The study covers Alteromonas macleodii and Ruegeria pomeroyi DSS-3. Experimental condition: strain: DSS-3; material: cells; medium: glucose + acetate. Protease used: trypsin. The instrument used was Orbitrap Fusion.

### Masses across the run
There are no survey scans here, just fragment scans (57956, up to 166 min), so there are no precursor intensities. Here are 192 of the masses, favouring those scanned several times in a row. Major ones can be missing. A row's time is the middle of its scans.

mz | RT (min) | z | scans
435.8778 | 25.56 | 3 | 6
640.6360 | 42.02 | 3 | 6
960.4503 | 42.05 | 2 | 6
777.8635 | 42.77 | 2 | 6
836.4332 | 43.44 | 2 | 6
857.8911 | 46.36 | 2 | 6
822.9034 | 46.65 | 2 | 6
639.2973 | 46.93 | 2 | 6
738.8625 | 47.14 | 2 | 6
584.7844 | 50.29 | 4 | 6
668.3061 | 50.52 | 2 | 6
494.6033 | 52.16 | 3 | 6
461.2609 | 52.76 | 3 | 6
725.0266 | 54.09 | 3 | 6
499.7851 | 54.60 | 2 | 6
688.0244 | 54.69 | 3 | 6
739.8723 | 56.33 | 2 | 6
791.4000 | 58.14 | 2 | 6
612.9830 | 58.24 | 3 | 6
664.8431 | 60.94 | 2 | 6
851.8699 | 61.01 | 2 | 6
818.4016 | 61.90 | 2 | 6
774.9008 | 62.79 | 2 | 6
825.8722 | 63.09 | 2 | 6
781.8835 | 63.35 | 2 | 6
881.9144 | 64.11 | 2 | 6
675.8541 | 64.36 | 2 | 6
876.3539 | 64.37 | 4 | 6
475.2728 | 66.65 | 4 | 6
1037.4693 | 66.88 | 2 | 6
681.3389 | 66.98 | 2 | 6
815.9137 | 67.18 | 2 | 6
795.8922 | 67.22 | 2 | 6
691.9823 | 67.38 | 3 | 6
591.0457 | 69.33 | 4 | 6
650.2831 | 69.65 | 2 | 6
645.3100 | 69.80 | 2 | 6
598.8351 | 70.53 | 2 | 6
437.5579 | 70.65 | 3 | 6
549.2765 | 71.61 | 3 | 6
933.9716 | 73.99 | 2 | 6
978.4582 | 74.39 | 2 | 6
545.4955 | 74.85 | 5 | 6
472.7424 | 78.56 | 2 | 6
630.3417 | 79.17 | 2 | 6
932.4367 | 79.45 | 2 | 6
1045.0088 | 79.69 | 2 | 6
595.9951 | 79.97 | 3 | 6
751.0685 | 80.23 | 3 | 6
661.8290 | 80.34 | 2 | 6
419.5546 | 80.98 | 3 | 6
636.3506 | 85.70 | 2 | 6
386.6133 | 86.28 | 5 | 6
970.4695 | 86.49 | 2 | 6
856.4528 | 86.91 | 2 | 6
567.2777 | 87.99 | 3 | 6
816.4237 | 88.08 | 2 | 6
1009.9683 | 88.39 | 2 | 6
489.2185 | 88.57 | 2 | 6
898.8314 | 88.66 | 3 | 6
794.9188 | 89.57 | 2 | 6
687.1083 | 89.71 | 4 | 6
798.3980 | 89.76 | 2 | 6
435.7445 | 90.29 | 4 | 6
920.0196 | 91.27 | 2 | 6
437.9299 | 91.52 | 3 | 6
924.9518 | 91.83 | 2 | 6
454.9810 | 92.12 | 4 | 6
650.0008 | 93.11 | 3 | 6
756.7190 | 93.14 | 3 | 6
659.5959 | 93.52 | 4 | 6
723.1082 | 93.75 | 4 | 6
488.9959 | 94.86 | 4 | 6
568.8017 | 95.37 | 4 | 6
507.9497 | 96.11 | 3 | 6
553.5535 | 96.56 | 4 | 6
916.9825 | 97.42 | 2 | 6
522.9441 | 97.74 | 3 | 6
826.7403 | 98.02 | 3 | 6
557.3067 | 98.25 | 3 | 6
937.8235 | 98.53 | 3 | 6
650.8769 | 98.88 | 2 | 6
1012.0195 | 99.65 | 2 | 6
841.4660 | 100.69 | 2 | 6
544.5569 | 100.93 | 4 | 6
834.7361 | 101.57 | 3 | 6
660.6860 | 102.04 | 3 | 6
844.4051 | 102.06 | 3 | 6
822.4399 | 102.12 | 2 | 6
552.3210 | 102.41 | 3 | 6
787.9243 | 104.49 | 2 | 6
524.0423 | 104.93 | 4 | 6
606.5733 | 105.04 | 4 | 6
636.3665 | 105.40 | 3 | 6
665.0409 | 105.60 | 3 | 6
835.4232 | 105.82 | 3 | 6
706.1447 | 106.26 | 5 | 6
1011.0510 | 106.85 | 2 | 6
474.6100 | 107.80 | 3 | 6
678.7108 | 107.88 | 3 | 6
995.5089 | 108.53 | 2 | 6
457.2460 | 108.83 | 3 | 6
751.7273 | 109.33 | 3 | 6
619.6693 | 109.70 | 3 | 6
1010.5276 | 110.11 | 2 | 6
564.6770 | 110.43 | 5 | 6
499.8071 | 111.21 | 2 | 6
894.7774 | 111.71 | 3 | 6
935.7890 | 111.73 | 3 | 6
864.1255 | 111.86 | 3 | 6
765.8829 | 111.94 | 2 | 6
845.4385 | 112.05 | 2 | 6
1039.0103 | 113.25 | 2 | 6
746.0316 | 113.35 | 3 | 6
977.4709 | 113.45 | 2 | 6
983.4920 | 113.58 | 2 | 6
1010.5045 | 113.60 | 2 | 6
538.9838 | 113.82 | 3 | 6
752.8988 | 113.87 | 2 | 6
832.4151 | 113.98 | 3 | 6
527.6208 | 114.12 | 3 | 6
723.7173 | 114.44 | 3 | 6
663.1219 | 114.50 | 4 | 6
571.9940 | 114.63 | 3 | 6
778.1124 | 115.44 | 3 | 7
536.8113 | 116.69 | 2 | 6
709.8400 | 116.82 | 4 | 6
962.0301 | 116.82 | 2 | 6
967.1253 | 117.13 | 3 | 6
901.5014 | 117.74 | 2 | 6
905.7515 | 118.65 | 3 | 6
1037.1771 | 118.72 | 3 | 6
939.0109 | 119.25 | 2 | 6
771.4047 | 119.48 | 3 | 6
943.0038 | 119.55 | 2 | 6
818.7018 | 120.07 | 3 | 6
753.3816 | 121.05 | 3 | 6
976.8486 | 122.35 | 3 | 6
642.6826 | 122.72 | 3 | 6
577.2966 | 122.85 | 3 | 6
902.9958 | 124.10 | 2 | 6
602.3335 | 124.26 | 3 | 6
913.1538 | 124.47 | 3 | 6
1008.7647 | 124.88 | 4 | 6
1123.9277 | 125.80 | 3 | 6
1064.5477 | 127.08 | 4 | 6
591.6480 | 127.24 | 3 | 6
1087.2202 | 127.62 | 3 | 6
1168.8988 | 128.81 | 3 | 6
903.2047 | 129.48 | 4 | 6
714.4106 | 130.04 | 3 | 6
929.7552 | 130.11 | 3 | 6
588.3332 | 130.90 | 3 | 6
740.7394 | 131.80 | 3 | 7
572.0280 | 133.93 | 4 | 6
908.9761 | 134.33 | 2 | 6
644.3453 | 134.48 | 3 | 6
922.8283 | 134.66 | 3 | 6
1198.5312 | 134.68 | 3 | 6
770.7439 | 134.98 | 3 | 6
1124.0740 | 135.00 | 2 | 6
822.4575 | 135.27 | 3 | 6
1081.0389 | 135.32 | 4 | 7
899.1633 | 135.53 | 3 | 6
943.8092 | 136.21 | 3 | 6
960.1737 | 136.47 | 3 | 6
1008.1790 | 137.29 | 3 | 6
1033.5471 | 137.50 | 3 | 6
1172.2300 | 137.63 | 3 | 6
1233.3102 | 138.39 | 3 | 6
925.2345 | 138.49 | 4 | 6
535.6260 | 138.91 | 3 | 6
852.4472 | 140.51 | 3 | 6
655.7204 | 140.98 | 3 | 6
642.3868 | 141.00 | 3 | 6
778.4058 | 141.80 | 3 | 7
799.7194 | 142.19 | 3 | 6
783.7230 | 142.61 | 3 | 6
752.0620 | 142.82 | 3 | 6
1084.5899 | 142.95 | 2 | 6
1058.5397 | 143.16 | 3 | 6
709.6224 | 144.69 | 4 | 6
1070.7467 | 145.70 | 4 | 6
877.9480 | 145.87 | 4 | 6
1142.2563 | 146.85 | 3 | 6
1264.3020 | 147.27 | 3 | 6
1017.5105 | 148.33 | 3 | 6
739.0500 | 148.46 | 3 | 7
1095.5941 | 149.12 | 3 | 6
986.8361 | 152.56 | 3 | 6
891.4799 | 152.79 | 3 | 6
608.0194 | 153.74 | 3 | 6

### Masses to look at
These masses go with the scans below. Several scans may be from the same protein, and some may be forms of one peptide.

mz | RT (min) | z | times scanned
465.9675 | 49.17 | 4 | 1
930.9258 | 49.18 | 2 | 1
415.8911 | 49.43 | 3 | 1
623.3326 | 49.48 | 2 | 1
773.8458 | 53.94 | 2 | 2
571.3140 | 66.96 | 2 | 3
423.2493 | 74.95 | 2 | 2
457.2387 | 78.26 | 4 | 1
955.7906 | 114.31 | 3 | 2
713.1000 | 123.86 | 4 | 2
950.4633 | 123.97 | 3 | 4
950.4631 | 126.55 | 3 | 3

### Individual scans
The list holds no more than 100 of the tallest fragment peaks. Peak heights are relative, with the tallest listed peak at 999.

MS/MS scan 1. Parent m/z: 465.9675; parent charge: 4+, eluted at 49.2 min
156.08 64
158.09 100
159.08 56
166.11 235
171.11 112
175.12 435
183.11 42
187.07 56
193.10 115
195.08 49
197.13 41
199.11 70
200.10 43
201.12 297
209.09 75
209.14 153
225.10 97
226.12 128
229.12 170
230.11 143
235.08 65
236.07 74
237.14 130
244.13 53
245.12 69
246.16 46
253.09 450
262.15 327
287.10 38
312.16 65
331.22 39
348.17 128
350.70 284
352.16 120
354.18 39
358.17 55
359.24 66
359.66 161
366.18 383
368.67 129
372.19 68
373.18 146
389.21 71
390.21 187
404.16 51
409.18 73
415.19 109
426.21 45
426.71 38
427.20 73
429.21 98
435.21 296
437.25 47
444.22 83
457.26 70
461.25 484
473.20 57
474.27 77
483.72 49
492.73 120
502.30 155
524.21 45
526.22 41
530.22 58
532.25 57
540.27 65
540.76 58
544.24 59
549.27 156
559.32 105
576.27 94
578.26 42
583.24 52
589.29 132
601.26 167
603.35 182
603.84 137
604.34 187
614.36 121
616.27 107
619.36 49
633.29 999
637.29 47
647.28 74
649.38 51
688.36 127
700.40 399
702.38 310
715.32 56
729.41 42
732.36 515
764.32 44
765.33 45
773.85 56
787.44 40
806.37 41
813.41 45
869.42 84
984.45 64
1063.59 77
Fragment matches: {"y1 +R": 175.12, "y2 +S": 262.15, "y3 +Q": 390.21, "y4 +A": 461.25, "y5 +D": 576.27, "y6 +G": 633.29, "y7 +V": 732.36, "y8 +H": 869.42, "y8²⁺": 435.21, "y9 +D": 984.45, "y9²⁺": 492.73, "y10²⁺ +L": 549.27, "y15²⁺": 773.85, "b2 +AD": 187.07, "b4 +KG": 372.19, "b5 +G": 429.21, "b6 +D": 544.24, "b7 +G": 601.26, "b8 +Y": 764.32, "y1-NH3": 158.09, "y2-NH3": 245.12, "y3-NH3": 373.18, "y4-NH3": 444.22, "y6-NH3": 616.27, "y7-NH3²⁺": 358.17, "y8-H2O²⁺": 426.21, "y8-NH3²⁺": 426.71, "y9-H2O²⁺": 483.72, "y10-H2O²⁺": 540.27, "y15-NH3²⁺": 765.33, "b4-H2O": 354.18, "b6-H2O": 526.22, "b7-H2O": 583.24, "a2": 159.08, "internal AQ": 200.10, "internal LD-CO": 201.12, "internal HV-CO": 209.14, "internal DH-CO": 225.10, "internal LD": 229.12, "internal HV": 237.14, "internal DK": 244.13, "internal DH": 253.09, "internal GGDG": 287.10, "internal DHV": 352.16, "internal LDH": 366.18, "internal DHVG": 409.18}
Assignment: ADKGGDGYLDHVGDAQSR [firm, 99%]
Probably co-isolated: TQIDDAIR/2 at m/z 466.25, with b2 230.11, y3 359.24, y4 474.27, y5 589.29, y6 702.38

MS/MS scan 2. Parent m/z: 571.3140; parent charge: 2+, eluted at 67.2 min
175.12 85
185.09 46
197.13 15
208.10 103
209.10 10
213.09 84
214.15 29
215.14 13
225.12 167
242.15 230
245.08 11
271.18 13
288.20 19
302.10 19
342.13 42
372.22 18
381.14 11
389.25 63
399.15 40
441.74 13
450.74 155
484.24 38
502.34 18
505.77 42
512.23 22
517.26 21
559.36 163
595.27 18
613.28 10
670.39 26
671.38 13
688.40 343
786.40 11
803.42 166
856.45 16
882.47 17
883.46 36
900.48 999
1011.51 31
Fragment matches: {"y1 +R": 175.12, "y2 +L": 288.20, "y3 +T": 389.25, "y4 +I": 502.34, "y5 +G": 559.36, "y6 +E": 688.40, "y7 +D": 803.42, "y8 +P": 900.48, "y8²⁺": 450.74, "b2 +LQ": 242.15, "y2-NH3": 271.18, "y3-NH3": 372.22, "y6-H2O": 670.39, "y7-NH3": 786.40, "y8-H2O": 882.47, "y8-NH3": 883.46, "y8-H2O²⁺": 441.74, "y9-NH3": 1011.51, "y9-H2O²⁺": 505.77, "b2-NH3": 225.12, "a2": 214.15, "internal PD-CO": 185.09, "internal IT-H2O": 197.13, "internal PD": 213.09, "internal IT": 215.14, "internal DE": 245.08, "internal DEG": 302.10, "internal PDE": 342.13, "internal PDEG": 399.15, "internal PDEGI": 512.23, "internal PDEGIT": 613.28}
Assignment: LQPDEGITLR [firm, 99%]

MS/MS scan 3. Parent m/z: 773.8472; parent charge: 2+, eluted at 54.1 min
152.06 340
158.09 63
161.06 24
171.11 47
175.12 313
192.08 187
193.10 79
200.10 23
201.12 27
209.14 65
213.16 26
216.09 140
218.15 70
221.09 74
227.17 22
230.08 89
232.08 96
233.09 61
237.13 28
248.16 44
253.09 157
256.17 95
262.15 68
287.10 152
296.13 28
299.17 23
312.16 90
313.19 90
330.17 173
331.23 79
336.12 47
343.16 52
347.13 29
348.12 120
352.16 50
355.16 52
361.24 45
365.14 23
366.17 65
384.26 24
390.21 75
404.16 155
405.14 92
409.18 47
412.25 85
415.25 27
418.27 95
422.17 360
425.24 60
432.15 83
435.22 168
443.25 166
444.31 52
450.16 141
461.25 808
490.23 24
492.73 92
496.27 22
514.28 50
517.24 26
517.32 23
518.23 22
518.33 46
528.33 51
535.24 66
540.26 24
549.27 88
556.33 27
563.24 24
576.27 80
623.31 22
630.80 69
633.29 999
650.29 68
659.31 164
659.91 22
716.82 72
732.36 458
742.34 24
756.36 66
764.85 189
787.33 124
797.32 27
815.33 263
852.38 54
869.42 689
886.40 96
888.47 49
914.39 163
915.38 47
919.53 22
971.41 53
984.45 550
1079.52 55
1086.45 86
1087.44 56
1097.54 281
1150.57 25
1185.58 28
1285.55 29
Against scan 1, this peptide measures about 314.16 Da lighter. The peaks in common include scan 1's y5, y6, y7, y8, y8²⁺, y9, y9²⁺ and y10²⁺. Shifted by that mass: scan 1's b6 to 230.08 (b3 here), b7 to 287.10 (b4 here), b8 to 450.16 (b5 here).
Fragment matches: {"y1 +R": 175.12, "y2 +S": 262.15, "y3 +Q": 390.21, "y4 +A": 461.25, "y5 +D": 576.27, "y6 +G": 633.29, "y7 +V": 732.36, "y8 +H": 869.42, "y8²⁺": 435.22, "y9 +D": 984.45, "y9²⁺": 492.73, "y10 +L": 1097.54, "y10²⁺": 549.27, "y11²⁺ +Y": 630.80, "y12²⁺ +G": 659.31, "y13²⁺ +D": 716.82, "b3 +GGD": 230.08, "b4 +G": 287.10, "b5 +Y": 450.16, "b6 +L": 563.24, "b8 +DH": 815.33, "b9 +V": 914.39, "b10 +G": 971.41, "b11 +D": 1086.45, "b13 +AQ": 1285.55, "y1-NH3": 158.09, "y8-NH3": 852.38, "y10-H2O": 1079.52, "y10-H2O²⁺": 540.26, "b5-H2O": 432.15, "b8-H2O": 797.32, "a5": 422.17, "a8": 787.33, "a9": 886.40, "precursor-H2O²⁺": 764.85, "internal GY-CO": 193.10, "internal AQ": 200.10, "internal HV-CO": 209.14, "internal GY": 221.09, "internal HV": 237.13, "internal DH": 253.09, "internal DGY": 336.12, "internal DHV": 352.16, "internal DHVG": 409.18}
Assignment: GGDGYLDHVGDAQSR [firm, 99%]

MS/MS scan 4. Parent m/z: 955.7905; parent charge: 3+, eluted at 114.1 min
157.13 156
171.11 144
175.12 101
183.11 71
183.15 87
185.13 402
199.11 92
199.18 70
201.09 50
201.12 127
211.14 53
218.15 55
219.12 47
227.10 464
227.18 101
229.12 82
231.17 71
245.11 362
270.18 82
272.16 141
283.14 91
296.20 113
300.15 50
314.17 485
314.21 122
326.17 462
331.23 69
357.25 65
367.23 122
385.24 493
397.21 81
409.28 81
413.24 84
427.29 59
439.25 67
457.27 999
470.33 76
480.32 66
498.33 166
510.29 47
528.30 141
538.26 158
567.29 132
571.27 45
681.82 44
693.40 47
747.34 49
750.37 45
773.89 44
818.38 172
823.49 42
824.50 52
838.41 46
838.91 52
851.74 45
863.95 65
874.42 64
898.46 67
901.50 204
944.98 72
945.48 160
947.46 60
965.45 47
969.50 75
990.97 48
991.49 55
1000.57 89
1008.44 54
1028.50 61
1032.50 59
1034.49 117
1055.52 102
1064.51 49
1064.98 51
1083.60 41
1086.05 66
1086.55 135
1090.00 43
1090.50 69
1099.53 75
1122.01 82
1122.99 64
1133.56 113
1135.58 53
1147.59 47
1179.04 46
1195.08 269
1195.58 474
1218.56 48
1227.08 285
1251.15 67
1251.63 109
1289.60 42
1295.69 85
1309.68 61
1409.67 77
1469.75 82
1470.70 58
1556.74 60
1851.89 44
Fragment matches: {"y1 +R": 175.12, "y4 +AYE": 538.26, "y8": 1034.49, "y9 +V": 1133.56, "y9²⁺": 567.29, "y12²⁺ +GGD": 681.82, "y14²⁺ +AL": 773.89, "y15²⁺ +E": 838.41, "y17²⁺ +FA": 947.46, "y18²⁺ +S": 990.97, "y19²⁺ +M[Oxidation]": 1064.51, "y20²⁺ +D": 1122.01, "y22²⁺ +PL": 1227.08, "b2 +LA": 185.13, "b3 +E": 314.17, "b4 +V": 413.24, "b5 +P": 510.29, "y19-CH4SO²⁺": 1032.50, "y20-CH4SO²⁺": 1090.00, "y22-CH4SO²⁺": 1195.08, "y22-NH3²⁺": 1218.56, "a2": 157.13, "a4": 385.24, "internal AEV": 300.15, "internal EVP": 326.17, "internal AEVP": 397.21, "internal EVPL": 439.25, "y15²⁺ isotope": 838.91, "y20-CH4SO²⁺ isotope": 1090.50, "y22-CH4SO²⁺ isotope": 1195.58}
Assignment: LAEVPLDM[Oxidation]SFAEALGGDVRPQDAYER [good, 90%]

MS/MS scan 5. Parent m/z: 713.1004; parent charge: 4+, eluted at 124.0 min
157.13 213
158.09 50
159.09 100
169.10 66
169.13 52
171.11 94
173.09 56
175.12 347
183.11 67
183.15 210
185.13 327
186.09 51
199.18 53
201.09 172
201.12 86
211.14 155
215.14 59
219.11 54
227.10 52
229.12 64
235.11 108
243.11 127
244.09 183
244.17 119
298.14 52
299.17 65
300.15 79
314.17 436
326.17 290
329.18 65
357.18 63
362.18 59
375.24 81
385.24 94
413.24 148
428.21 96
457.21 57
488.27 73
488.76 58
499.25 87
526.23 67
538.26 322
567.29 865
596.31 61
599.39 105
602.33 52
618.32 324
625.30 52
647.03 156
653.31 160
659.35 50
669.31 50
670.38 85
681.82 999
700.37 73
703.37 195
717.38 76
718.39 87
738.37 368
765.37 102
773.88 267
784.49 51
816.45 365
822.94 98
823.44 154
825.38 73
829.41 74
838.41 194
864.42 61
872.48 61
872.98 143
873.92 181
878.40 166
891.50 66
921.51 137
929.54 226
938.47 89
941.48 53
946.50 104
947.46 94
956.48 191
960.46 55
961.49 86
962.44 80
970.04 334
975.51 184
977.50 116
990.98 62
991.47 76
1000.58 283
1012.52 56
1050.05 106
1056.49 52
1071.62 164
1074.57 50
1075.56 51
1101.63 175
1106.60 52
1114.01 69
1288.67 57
Relative to scan 4, this peptide measures about 15.98 Da lighter. Shared peaks include that scan's b4, y1, y4, y9²⁺, y12²⁺, y14²⁺, y15²⁺ and y17²⁺. Shifted by that mass, divided by the ion's charge: scan 4's y20²⁺ to 1114.01.
Fragment matches: {"y1 +R": 175.12, "y4 +AYE": 538.26, "y7 +PQD": 878.40, "y9²⁺ +VR": 567.29, "y11²⁺ +GD": 653.31, "y12²⁺ +G": 681.82, "y13²⁺ +L": 738.37, "y14²⁺ +A": 773.88, "y15²⁺ +E": 838.41, "y16²⁺ +A": 873.92, "y17²⁺ +F": 947.46, "y19²⁺ +MS": 1056.49, "y20²⁺ +D": 1114.01, "b2 +LA": 185.13, "b3 +E": 314.17, "b4 +V": 413.24, "b9": 956.48, "y1-NH3": 158.09, "y14-NH3²⁺": 765.37, "b9-H2O": 938.47, "a2": 157.13, "a4": 385.24, "internal LG": 171.11, "internal AE-CO": 173.09, "internal PL-CO": 183.15, "internal AE": 201.09, "internal EV-CO": 201.12, "internal PL": 211.14, "internal FA": 219.11, "internal EV": 229.12, "internal SF": 235.11, "internal QD": 244.09, "internal ALGG": 299.17, "internal AEV": 300.15, "internal EVP": 326.17}
Assignment: LAEVPLDMSFAEALGGDVRPQDAYER [firm, 99%]

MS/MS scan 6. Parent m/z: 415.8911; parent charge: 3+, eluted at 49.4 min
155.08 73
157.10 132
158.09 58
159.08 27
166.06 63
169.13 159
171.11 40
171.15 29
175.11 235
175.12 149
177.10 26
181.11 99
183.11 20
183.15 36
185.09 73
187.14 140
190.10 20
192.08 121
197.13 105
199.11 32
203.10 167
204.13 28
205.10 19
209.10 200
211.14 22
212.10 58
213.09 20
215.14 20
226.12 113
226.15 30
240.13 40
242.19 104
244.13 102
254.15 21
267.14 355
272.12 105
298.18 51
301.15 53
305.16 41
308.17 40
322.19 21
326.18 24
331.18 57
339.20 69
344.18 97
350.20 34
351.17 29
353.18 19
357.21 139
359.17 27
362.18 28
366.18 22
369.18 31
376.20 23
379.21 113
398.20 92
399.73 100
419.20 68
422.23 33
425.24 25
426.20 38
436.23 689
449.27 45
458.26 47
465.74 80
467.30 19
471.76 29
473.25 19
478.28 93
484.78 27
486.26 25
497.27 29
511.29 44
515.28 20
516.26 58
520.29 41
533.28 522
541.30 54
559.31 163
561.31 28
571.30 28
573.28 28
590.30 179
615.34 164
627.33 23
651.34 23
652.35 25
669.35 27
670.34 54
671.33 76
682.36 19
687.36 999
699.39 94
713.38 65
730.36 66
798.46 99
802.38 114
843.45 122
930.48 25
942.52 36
Fragment matches: {"y1 +R": 175.12, "y2 +F": 322.19, "y3 +G": 379.21, "y4 +G": 436.23, "y5 +P": 533.28, "y5²⁺": 267.14, "y6 +G": 590.30, "y7 +P": 687.36, "y7²⁺": 344.18, "y8 +D": 802.38, "y9 +K": 930.48, "y9²⁺": 465.74, "b2 +TT": 203.10, "b5 +IKD": 559.31, "b7 +PG": 713.38, "y1-NH3": 158.09, "y2-NH3": 305.16, "y3-NH3": 362.18, "y4-NH3": 419.20, "y5-NH3": 516.26, "y6-NH3": 573.28, "b2-H2O": 185.09, "b3-H2O": 298.18, "b5-H2O": 541.30, "a2": 175.11, "internal PG": 155.08, "internal GF-CO": 177.10, "internal TI-CO": 187.14, "internal TI-H2O": 197.13, "internal GF": 205.10, "internal GPG": 212.10, "internal DP": 213.09, "internal TI": 215.14, "internal IK": 242.19, "internal KD": 244.13, "internal IKD": 357.21, "internal PGGF": 359.17, "internal PGPGG": 366.18, "internal KDPG": 398.20, "internal TIKD": 458.26}
Assignment: TTIKDPGPGGFR [firm, 99%]
Probably co-isolated: AHPVLDHGFVR/3 at m/z 416.56, with b2 209.10, y4 478.28, y5 615.34, y6 730.36, y7 843.45, y8 942.52

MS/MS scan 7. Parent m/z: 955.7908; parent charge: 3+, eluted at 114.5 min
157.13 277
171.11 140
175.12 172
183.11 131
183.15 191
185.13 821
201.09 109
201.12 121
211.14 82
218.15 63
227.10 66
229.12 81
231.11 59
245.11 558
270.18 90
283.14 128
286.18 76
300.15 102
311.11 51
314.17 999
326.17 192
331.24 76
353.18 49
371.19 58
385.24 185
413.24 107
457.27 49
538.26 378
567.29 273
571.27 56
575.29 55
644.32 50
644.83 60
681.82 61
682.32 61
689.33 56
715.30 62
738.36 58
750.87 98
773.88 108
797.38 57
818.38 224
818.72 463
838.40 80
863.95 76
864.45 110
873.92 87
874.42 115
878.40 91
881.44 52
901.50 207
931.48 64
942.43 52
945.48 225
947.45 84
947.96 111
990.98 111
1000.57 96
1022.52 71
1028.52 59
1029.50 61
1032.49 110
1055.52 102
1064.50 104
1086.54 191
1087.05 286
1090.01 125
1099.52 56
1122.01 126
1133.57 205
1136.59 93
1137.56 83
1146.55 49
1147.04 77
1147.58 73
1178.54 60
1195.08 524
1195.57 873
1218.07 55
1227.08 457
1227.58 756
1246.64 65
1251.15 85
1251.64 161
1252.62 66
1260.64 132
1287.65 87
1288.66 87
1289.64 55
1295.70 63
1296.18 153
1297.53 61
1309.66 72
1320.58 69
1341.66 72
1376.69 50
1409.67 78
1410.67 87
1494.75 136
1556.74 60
The same precursor as scan 4 and at about the same time. Shared peaks include that scan's y12²⁺, y14²⁺, y15²⁺, y17²⁺, y18²⁺, y19²⁺, y20²⁺ and y22²⁺.
Fragment matches: {"y1 +R": 175.12, "y4 +AYE": 538.26, "y7 +PQD": 878.40, "y9 +VR": 1133.57, "y9²⁺": 567.29, "y12²⁺ +GGD": 681.82, "y13²⁺ +L": 738.36, "y14²⁺ +A": 773.88, "y15²⁺ +E": 838.40, "y16²⁺ +A": 873.92, "y17²⁺ +F": 947.45, "y18²⁺ +S": 990.98, "y19²⁺ +M[Oxidation]": 1064.50, "y20²⁺ +D": 1122.01, "y21²⁺ +L": 1178.54, "y22²⁺ +P": 1227.08, "b2 +LA": 185.13, "b3 +E": 314.17, "b4 +V": 413.24, "y19-CH4SO²⁺": 1032.49, "y20-CH4SO²⁺": 1090.01, "y21-CH4SO²⁺": 1146.55, "y22-CH4SO²⁺": 1195.08, "y22-H2O²⁺": 1218.07, "a2": 157.13, "a3": 286.18, "a4": 385.24, "internal AEV": 300.15, "internal EVP": 326.17, "internal EALG": 371.19, "y12²⁺ isotope": 682.32, "y16²⁺ isotope": 874.42, "y17²⁺ isotope": 947.96, "y22-CH4SO²⁺ isotope": 1195.57, "y22²⁺ isotope": 1227.58}
Assignment: LAEVPLDM[Oxidation]SFAEALGGDVRPQDAYER [firm, 99%]

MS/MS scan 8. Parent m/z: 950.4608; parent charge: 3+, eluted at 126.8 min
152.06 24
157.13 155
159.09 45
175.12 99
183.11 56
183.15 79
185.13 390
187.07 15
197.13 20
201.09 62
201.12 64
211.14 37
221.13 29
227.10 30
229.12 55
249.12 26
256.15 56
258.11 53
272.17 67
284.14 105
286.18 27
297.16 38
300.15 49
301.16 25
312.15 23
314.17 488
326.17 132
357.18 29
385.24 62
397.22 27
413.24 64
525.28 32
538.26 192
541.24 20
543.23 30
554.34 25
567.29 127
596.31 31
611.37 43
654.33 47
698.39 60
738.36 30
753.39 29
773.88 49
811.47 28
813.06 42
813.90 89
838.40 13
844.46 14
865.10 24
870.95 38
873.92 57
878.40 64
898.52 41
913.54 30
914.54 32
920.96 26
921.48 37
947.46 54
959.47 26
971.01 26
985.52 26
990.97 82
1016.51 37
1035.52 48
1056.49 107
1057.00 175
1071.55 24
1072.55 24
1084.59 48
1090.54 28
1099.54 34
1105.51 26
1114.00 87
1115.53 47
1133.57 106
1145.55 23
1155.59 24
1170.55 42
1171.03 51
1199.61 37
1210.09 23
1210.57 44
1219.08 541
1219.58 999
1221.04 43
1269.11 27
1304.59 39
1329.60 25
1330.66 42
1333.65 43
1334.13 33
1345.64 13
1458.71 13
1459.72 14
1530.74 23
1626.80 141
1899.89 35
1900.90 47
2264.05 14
Same neutral mass as scan 5, in a different charge state, but 3 min later. Recurring here: scan 5's y9²⁺, y13²⁺, y14²⁺, y15²⁺, y16²⁺, y17²⁺, y19²⁺ and y20²⁺.
Fragment matches: {"y1 +R": 175.12, "y4 +AYE": 538.26, "y7 +PQD": 878.40, "y9 +VR": 1133.57, "y9²⁺": 567.29, "y13²⁺": 738.36, "y14²⁺ +A": 773.88, "y15²⁺ +E": 838.40, "y16²⁺ +A": 873.92, "y17²⁺ +F": 947.46, "y18²⁺ +S": 990.97, "y19²⁺ +M": 1056.49, "y20²⁺ +D": 1114.00, "y21²⁺ +L": 1170.55, "y22²⁺ +P": 1219.08, "b2 +LA": 185.13, "b3 +E": 314.17, "b4 +V": 413.24, "y13-NH3": 1458.71, "b21-NH3²⁺": 1090.54, "a2": 157.13, "a3": 286.18, "a4": 385.24, "internal PL-CO": 183.15, "internal DA": 187.07, "internal VP": 197.13, "internal AE": 201.09, "internal EV-CO": 201.12, "internal PL": 211.14, "internal EV": 229.12, "internal AEV": 300.15, "internal EVP": 326.17, "y19²⁺ isotope": 1057.00, "y22²⁺ isotope": 1219.58}
Assignment: LAEVPLDMSFAEALGGDVRPQDAYER [firm, 99%]
Probably co-isolated: AGEPWLQEVTLPAQMDWSLSGPGKPR/3 at m/z 950.81, with b3 258.11, y2 272.17, b5 541.24, y5 554.34, b6 654.33, y7 698.39, y8 811.47, y10 1084.59, y11 1199.61, y12 1330.66, y15 1626.80

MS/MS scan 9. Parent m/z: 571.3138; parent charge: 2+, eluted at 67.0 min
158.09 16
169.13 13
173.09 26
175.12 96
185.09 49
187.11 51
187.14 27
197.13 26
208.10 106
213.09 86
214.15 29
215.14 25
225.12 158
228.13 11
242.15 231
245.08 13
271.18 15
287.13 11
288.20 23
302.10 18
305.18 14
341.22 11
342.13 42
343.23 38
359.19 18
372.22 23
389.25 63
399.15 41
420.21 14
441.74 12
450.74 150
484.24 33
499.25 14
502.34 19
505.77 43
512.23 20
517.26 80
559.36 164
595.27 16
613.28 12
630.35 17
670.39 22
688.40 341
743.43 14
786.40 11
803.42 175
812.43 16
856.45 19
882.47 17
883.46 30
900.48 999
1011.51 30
Same precursor as scan 2 and at about the same time. The peaks in common include scan 2's y2, y3, y4, y5, y6, y7, y8 and y8²⁺.
Fragment matches: {"y1 +R": 175.12, "y2 +L": 288.20, "y3 +T": 389.25, "y4 +I": 502.34, "y5 +G": 559.36, "y6 +E": 688.40, "y7 +D": 803.42, "y8 +P": 900.48, "y8²⁺": 450.74, "b2 +LQ": 242.15, "y1-NH3": 158.09, "y2-NH3": 271.18, "y3-NH3": 372.22, "y6-H2O": 670.39, "y7-NH3": 786.40, "y8-H2O": 882.47, "y8-NH3": 883.46, "y8-H2O²⁺": 441.74, "y9-NH3": 1011.51, "y9-H2O²⁺": 505.77, "b2-NH3": 225.12, "a2": 214.15, "internal PD-CO": 185.09, "internal IT-CO": 187.14, "internal IT-H2O": 197.13, "internal PD": 213.09, "internal IT": 215.14, "internal DE": 245.08, "internal DEG": 302.10, "internal PDE": 342.13, "internal PDEG": 399.15, "internal PDEGI": 512.23, "internal PDEGIT": 613.28}
Assignment: LQPDEGITLR [firm, 99%]

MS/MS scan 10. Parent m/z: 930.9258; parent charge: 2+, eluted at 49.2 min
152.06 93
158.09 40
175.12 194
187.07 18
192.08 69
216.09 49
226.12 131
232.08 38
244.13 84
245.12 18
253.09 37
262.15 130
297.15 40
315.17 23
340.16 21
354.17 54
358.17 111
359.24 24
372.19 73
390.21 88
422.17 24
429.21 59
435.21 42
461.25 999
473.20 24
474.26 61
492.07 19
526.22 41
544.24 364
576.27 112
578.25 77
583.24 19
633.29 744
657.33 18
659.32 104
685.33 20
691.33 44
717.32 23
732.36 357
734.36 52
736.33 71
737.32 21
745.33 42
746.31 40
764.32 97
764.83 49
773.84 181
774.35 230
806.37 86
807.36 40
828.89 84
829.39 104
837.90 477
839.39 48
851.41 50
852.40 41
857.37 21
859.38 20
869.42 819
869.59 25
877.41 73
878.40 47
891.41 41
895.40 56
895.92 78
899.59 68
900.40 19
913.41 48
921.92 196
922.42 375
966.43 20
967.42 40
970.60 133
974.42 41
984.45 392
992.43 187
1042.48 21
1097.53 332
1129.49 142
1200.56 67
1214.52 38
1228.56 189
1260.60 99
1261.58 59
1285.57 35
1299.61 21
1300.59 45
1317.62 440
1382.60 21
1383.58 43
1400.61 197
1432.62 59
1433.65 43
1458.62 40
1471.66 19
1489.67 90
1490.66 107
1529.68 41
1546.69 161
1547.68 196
The same neutral mass as scan 1, at another charge and at about the same time. The peaks in common include scan 1's y3, y4, y5, y6, y7, y8, y9 and y15²⁺.
Fragment matches: {"y1 +R": 175.12, "y2 +S": 262.15, "y3 +Q": 390.21, "y4 +A": 461.25, "y5 +D": 576.27, "y6 +G": 633.29, "y7 +V": 732.36, "y8 +H": 869.42, "y9 +D": 984.45, "y10 +L": 1097.53, "y11 +Y": 1260.60, "y12 +G": 1317.62, "y12²⁺": 659.32, "y14 +GD": 1489.67, "y14²⁺": 745.33, "y15 +G": 1546.69, "y15²⁺": 773.84, "y16²⁺ +K": 837.90, "y17²⁺ +D": 895.40, "b2 +AD": 187.07, "b3 +K": 315.17, "b4 +G": 372.19, "b5 +G": 429.21, "b6 +D": 544.24, "b8 +GY": 764.32, "b9 +L": 877.41, "b10 +D": 992.43, "b11 +H": 1129.49, "b12 +V": 1228.56, "b13 +G": 1285.57, "b14 +D": 1400.61, "b15 +A": 1471.66, "b15²⁺": 736.33, "y1-NH3": 158.09, "y2-NH3": 245.12, "y8-H2O": 851.41, "y8-NH3": 852.40, "y9-H2O": 966.43, "y9-NH3": 967.42, "y12-H2O": 1299.61, "y12-NH3": 1300.59, "y15-H2O²⁺": 764.83, "y16-H2O²⁺": 828.89, "b3-H2O": 297.15, "b4-H2O": 354.17, "b6-H2O": 526.22, "b7-H2O": 583.24, "b8-H2O": 746.31, "b10-H2O": 974.42, "b14-H2O": 1382.60, "b14-NH3": 1383.58, "a12": 1200.56, "precursor-H2O²⁺": 921.92, "precursor-NH3²⁺": 922.42, "internal DK": 244.13, "internal DH": 253.09, "internal DKGG": 358.17, "y15²⁺ isotope": 774.35, "y16-H2O²⁺ isotope": 829.39, "y14 isotope": 1490.66, "y15 isotope": 1547.68}
Assignment: ADKGGDGYLDHVGDAQSR [firm, 99%]

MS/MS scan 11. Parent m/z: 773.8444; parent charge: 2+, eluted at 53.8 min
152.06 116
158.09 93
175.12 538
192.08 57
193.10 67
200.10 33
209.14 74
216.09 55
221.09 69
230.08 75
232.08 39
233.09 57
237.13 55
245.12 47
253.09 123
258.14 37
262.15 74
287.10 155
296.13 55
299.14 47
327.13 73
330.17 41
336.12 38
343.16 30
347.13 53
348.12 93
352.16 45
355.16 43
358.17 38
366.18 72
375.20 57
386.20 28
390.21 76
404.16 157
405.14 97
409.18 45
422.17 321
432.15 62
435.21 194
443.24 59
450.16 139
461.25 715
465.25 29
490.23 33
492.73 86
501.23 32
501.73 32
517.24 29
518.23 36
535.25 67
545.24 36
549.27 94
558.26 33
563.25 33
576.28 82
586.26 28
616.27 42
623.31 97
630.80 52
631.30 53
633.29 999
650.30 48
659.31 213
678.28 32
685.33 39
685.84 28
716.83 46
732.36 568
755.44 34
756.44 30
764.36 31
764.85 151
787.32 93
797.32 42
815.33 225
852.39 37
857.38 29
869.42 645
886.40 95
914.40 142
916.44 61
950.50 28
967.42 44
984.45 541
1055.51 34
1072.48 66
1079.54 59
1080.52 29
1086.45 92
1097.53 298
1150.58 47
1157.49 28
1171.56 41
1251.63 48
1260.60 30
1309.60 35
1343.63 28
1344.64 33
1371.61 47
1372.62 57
Same precursor as scan 3 and at about the same time. Shared peaks include that scan's y8²⁺, y9, y9²⁺, y10, y10²⁺, y11²⁺, y12²⁺ and y13²⁺.
Fragment matches: {"y1 +R": 175.12, "y2 +S": 262.15, "y3 +Q": 390.21, "y4 +A": 461.25, "y5 +D": 576.28, "y6 +G": 633.29, "y7 +V": 732.36, "y8 +H": 869.42, "y8²⁺": 435.21, "y9 +D": 984.45, "y9²⁺": 492.73, "y10 +L": 1097.53, "y10²⁺": 549.27, "y11 +Y": 1260.60, "y11²⁺": 630.80, "y12²⁺ +G": 659.31, "y13²⁺ +D": 716.83, "b3 +GGD": 230.08, "b4 +G": 287.10, "b5 +Y": 450.16, "b6 +L": 563.25, "b7 +D": 678.28, "b8 +H": 815.33, "b9 +V": 914.40, "b11 +GD": 1086.45, "b12 +A": 1157.49, "y1-NH3": 158.09, "y2-NH3": 245.12, "y5-H2O": 558.26, "y6-NH3": 616.27, "y7-NH3²⁺": 358.17, "y8-NH3": 852.39, "y9-NH3": 967.42, "y12-H2O²⁺": 650.30, "b5-H2O": 432.15, "b6-H2O": 545.24, "b8-H2O": 797.32, "a5": 422.17, "a6": 535.25, "a9": 886.40, "precursor-H2O²⁺": 764.85, "internal GY-CO": 193.10, "internal AQ": 200.10, "internal HV-CO": 209.14, "internal GY": 221.09, "internal HV": 237.13, "internal DH": 253.09, "internal DGY": 336.12, "internal VGDA": 343.16, "internal DHV": 352.16, "internal LDH": 366.18, "internal DHVG": 409.18, "internal LDHV": 465.25, "y11²⁺ isotope": 631.30}
Assignment: GGDGYLDHVGDAQSR [firm, 99%]

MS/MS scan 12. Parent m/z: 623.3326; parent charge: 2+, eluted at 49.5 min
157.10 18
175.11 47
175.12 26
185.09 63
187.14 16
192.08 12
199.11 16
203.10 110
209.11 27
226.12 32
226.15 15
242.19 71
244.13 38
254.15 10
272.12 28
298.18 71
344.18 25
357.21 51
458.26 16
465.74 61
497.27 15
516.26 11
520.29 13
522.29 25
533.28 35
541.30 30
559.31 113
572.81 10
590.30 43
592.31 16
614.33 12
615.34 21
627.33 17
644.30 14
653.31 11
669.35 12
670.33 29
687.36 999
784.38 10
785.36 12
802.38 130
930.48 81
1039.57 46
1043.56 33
Same neutral mass as scan 6, in a different charge state and at about the same time. Recurring here: that scan's y1, y5, y6, y7, y7²⁺, y8, y9 and y9²⁺.
Fragment matches: {"y1 +R": 175.12, "y5": 533.28, "y6 +G": 590.30, "y7 +P": 687.36, "y7²⁺": 344.18, "y8 +D": 802.38, "y9 +K": 930.48, "y9²⁺": 465.74, "y10 +I": 1043.56, "y10²⁺": 522.29, "y11²⁺ +T": 572.81, "b2 +TT": 203.10, "b5 +IKD": 559.31, "y5-NH3": 516.26, "y7-NH3": 670.33, "y8-H2O": 784.38, "y8-NH3": 785.36, "b2-H2O": 185.09, "b3-H2O": 298.18, "b5-H2O": 541.30, "a2": 175.11, "precursor-H2O²⁺": 614.33, "internal IK": 242.19, "internal KD": 244.13, "internal IKD": 357.21, "internal TIKD": 458.26}
Assignment: TTIKDPGPGGFR [firm, 99%]

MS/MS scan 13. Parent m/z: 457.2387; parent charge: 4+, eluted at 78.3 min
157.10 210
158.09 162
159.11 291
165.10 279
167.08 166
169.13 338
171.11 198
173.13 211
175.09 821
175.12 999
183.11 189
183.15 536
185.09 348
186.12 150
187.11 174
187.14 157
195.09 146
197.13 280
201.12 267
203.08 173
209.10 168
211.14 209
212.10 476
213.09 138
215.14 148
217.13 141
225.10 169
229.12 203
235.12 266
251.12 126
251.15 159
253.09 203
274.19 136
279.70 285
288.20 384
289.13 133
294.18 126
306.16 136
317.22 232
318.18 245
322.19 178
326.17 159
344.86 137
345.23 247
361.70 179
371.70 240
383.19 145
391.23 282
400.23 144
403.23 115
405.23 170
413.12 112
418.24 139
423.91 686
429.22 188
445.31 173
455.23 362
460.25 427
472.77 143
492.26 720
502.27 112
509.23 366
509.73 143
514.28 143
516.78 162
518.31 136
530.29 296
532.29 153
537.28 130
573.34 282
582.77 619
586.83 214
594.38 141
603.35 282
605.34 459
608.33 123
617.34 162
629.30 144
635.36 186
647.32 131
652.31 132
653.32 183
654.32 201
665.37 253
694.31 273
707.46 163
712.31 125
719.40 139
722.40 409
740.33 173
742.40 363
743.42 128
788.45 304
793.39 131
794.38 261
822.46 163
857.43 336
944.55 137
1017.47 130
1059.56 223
Fragment matches: {"y3 +GNK": 318.18, "y4 +H": 455.23, "y6 +PI": 665.37, "y7 +G": 722.40, "y7²⁺": 361.70, "y10²⁺ +PNV": 516.78, "y10³⁺": 344.86, "b2 +DP": 213.09, "b6": 647.32, "b7 +F": 794.38, "b6-H2O": 629.30, "a2": 185.09}
Assignment: DPPHSIFPNVGPIHGNK [good, 90%]
Probably co-isolated: VDGHVDAVLDAVR/3 at m/z 455.91, with y1 175.12, y2 274.19, y3 345.23, y4 460.25, y5 573.34, b7 694.31, b8 793.39

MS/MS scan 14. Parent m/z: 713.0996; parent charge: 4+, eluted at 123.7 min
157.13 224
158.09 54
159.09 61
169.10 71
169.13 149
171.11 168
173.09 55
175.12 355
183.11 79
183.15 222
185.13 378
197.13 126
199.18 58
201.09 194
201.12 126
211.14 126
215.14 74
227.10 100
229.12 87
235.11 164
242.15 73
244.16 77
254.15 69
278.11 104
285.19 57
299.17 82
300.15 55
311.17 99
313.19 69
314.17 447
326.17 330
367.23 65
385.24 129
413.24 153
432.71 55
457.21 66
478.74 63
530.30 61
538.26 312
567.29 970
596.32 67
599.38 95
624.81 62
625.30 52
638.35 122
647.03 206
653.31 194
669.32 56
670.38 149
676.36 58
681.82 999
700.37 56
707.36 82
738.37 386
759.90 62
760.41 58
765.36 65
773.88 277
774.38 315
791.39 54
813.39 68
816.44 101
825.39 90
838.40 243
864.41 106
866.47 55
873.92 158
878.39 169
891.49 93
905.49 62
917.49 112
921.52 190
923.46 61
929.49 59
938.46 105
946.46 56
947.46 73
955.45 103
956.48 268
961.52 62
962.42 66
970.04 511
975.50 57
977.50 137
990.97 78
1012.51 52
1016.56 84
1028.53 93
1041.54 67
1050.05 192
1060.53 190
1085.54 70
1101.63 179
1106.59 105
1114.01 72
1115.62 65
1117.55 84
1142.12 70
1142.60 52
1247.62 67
Same precursor as scan 5 and at about the same time. Shared peaks include that scan's y11²⁺, y12²⁺, y13²⁺, y14²⁺, y15²⁺, y16²⁺, y17²⁺ and y20²⁺.
Fragment matches: {"y1 +R": 175.12, "y4 +AYE": 538.26, "y7 +PQD": 878.39, "y9²⁺ +VR": 567.29, "y10²⁺ +D": 624.81, "y11²⁺ +G": 653.31, "y12²⁺ +G": 681.82, "y13²⁺ +L": 738.37, "y14²⁺ +A": 773.88, "y15²⁺ +E": 838.40, "y16²⁺ +A": 873.92, "y17²⁺ +F": 947.46, "y18²⁺ +S": 990.97, "y20²⁺ +DM": 1114.01, "b2 +LA": 185.13, "b3 +E": 314.17, "b4 +V": 413.24, "b9": 956.48, "y1-NH3": 158.09, "y14-NH3²⁺": 765.36, "b9-H2O": 938.46, "b10-H2O": 1085.54, "b19-H2O²⁺": 977.50, "a2": 157.13, "a4": 385.24, "internal VP-CO": 169.13, "internal LG": 171.11, "internal AE-CO": 173.09, "internal PL-CO": 183.15, "internal VP": 197.13, "internal AE": 201.09, "internal EV-CO": 201.12, "internal PL": 211.14, "internal EV": 229.12, "internal SF": 235.11, "internal ALG": 242.15, "internal ALGG": 299.17, "internal AEV": 300.15, "internal EVP": 326.17, "internal PLDM": 457.21, "y14²⁺ isotope": 774.38}
Assignment: LAEVPLDMSFAEALGGDVRPQDAYER [firm, 99%]

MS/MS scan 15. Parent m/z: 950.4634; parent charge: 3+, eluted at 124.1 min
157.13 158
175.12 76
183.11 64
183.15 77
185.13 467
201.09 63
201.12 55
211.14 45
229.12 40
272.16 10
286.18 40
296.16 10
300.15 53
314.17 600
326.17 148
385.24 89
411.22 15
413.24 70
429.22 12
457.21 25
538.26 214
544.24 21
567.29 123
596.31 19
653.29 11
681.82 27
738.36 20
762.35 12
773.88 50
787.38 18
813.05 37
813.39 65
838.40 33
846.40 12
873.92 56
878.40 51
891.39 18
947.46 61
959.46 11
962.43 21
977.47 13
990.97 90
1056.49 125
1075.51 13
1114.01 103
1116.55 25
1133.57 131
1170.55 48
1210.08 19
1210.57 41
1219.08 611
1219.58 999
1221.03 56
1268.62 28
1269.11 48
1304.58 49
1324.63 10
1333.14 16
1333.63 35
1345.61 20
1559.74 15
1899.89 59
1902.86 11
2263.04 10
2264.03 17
The same neutral mass as scan 14, at another charge and at about the same time. Recurring here: that scan's y12²⁺, y13²⁺, y14²⁺, y15²⁺, y16²⁺, y17²⁺, y18²⁺ and y20²⁺.
Fragment matches: {"y1 +R": 175.12, "y4 +AYE": 538.26, "y5 +D": 653.29, "y7 +PQ": 878.40, "y9 +VR": 1133.57, "y9²⁺": 567.29, "y12²⁺ +GGD": 681.82, "y13²⁺ +L": 738.36, "y14²⁺ +A": 773.88, "y15²⁺ +E": 838.40, "y16²⁺ +A": 873.92, "y17²⁺ +F": 947.46, "y18²⁺ +S": 990.97, "y19²⁺ +M": 1056.49, "y20²⁺ +D": 1114.01, "y21²⁺ +L": 1170.55, "y22²⁺ +P": 1219.08, "y24²⁺ +EV": 1333.14, "b2 +LA": 185.13, "b3 +E": 314.17, "b4 +V": 413.24, "y9-NH3": 1116.55, "y12-NH3": 1345.61, "y22-H2O²⁺": 1210.08, "b3-H2O": 296.16, "a2": 157.13, "a3": 286.18, "a4": 385.24, "internal PL-CO": 183.15, "internal AE": 201.09, "internal EV-CO": 201.12, "internal PL": 211.14, "internal EV": 229.12, "internal AEV": 300.15, "internal EVP": 326.17, "internal PLDM": 457.21, "internal PLDMS": 544.24, "y22-H2O²⁺ isotope": 1210.57, "y22²⁺ isotope": 1219.58, "y24²⁺ isotope": 1333.63}
Assignment: LAEVPLDMSFAEALGGDVRPQDAYER [firm, 99%]

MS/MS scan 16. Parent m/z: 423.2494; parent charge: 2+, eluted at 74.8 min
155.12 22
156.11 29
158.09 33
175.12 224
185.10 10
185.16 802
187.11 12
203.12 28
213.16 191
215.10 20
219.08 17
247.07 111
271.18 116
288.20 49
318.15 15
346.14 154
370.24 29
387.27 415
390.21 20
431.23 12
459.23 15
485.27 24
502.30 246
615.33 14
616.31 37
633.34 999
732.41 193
Fragment matches: {"y1 +R": 175.12, "y2 +I": 288.20, "y3 +V": 387.27, "y4 +D": 502.30, "y5 +M": 633.34, "y6 +V": 732.41, "b2 +LV": 213.16, "b4 +MD": 459.23, "y1-NH3": 158.09, "y2-NH3": 271.18, "y3-NH3": 370.24, "y4-NH3": 485.27, "y5-H2O": 615.33, "y5-NH3": 616.31, "a2": 185.16, "a4": 431.23, "internal DV-CO": 187.11, "internal DV": 215.10, "internal MD-CO": 219.08, "internal MD": 247.07, "internal VMD": 346.14}
Assignment: LVMDVIR [firm, 99%]

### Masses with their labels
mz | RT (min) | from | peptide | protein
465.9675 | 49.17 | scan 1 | ADKGGDGYLDHVGDAQSR | zwf-2
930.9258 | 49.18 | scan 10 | ADKGGDGYLDHVGDAQSR | zwf-2
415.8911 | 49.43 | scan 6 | TTIKDPGPGGFR | zwf-2
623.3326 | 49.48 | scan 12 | TTIKDPGPGGFR | zwf-2
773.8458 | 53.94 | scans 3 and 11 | GGDGYLDHVGDAQSR | zwf-2
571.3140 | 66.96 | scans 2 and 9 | LQPDEGITLR | zwf-2
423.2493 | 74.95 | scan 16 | LVMDVIR | zwf-2
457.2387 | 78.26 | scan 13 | DPPHSIFPNVGPIHGNK | zwf-2
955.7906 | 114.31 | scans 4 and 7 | LAEVPLDM[Oxidation]SFAEALGGDVRPQDAYER | zwf-2
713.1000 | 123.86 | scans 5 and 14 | LAEVPLDMSFAEALGGDVRPQDAYER | zwf-2
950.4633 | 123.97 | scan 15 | LAEVPLDMSFAEALGGDVRPQDAYER | zwf-2
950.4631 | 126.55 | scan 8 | LAEVPLDMSFAEALGGDVRPQDAYER | zwf-2

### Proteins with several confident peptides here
- Scans 1, 2, 3, 4, 5, 6, 7, 8, 9, 10, 11, 12, 13, 14, 15 and 16: 7 peptides of Glucose-6-phosphate 1-dehydrogenase (zwf-2, Q5LP19). These scans cover residues 287-304, 346-362 and 367-421 of its 483 residues.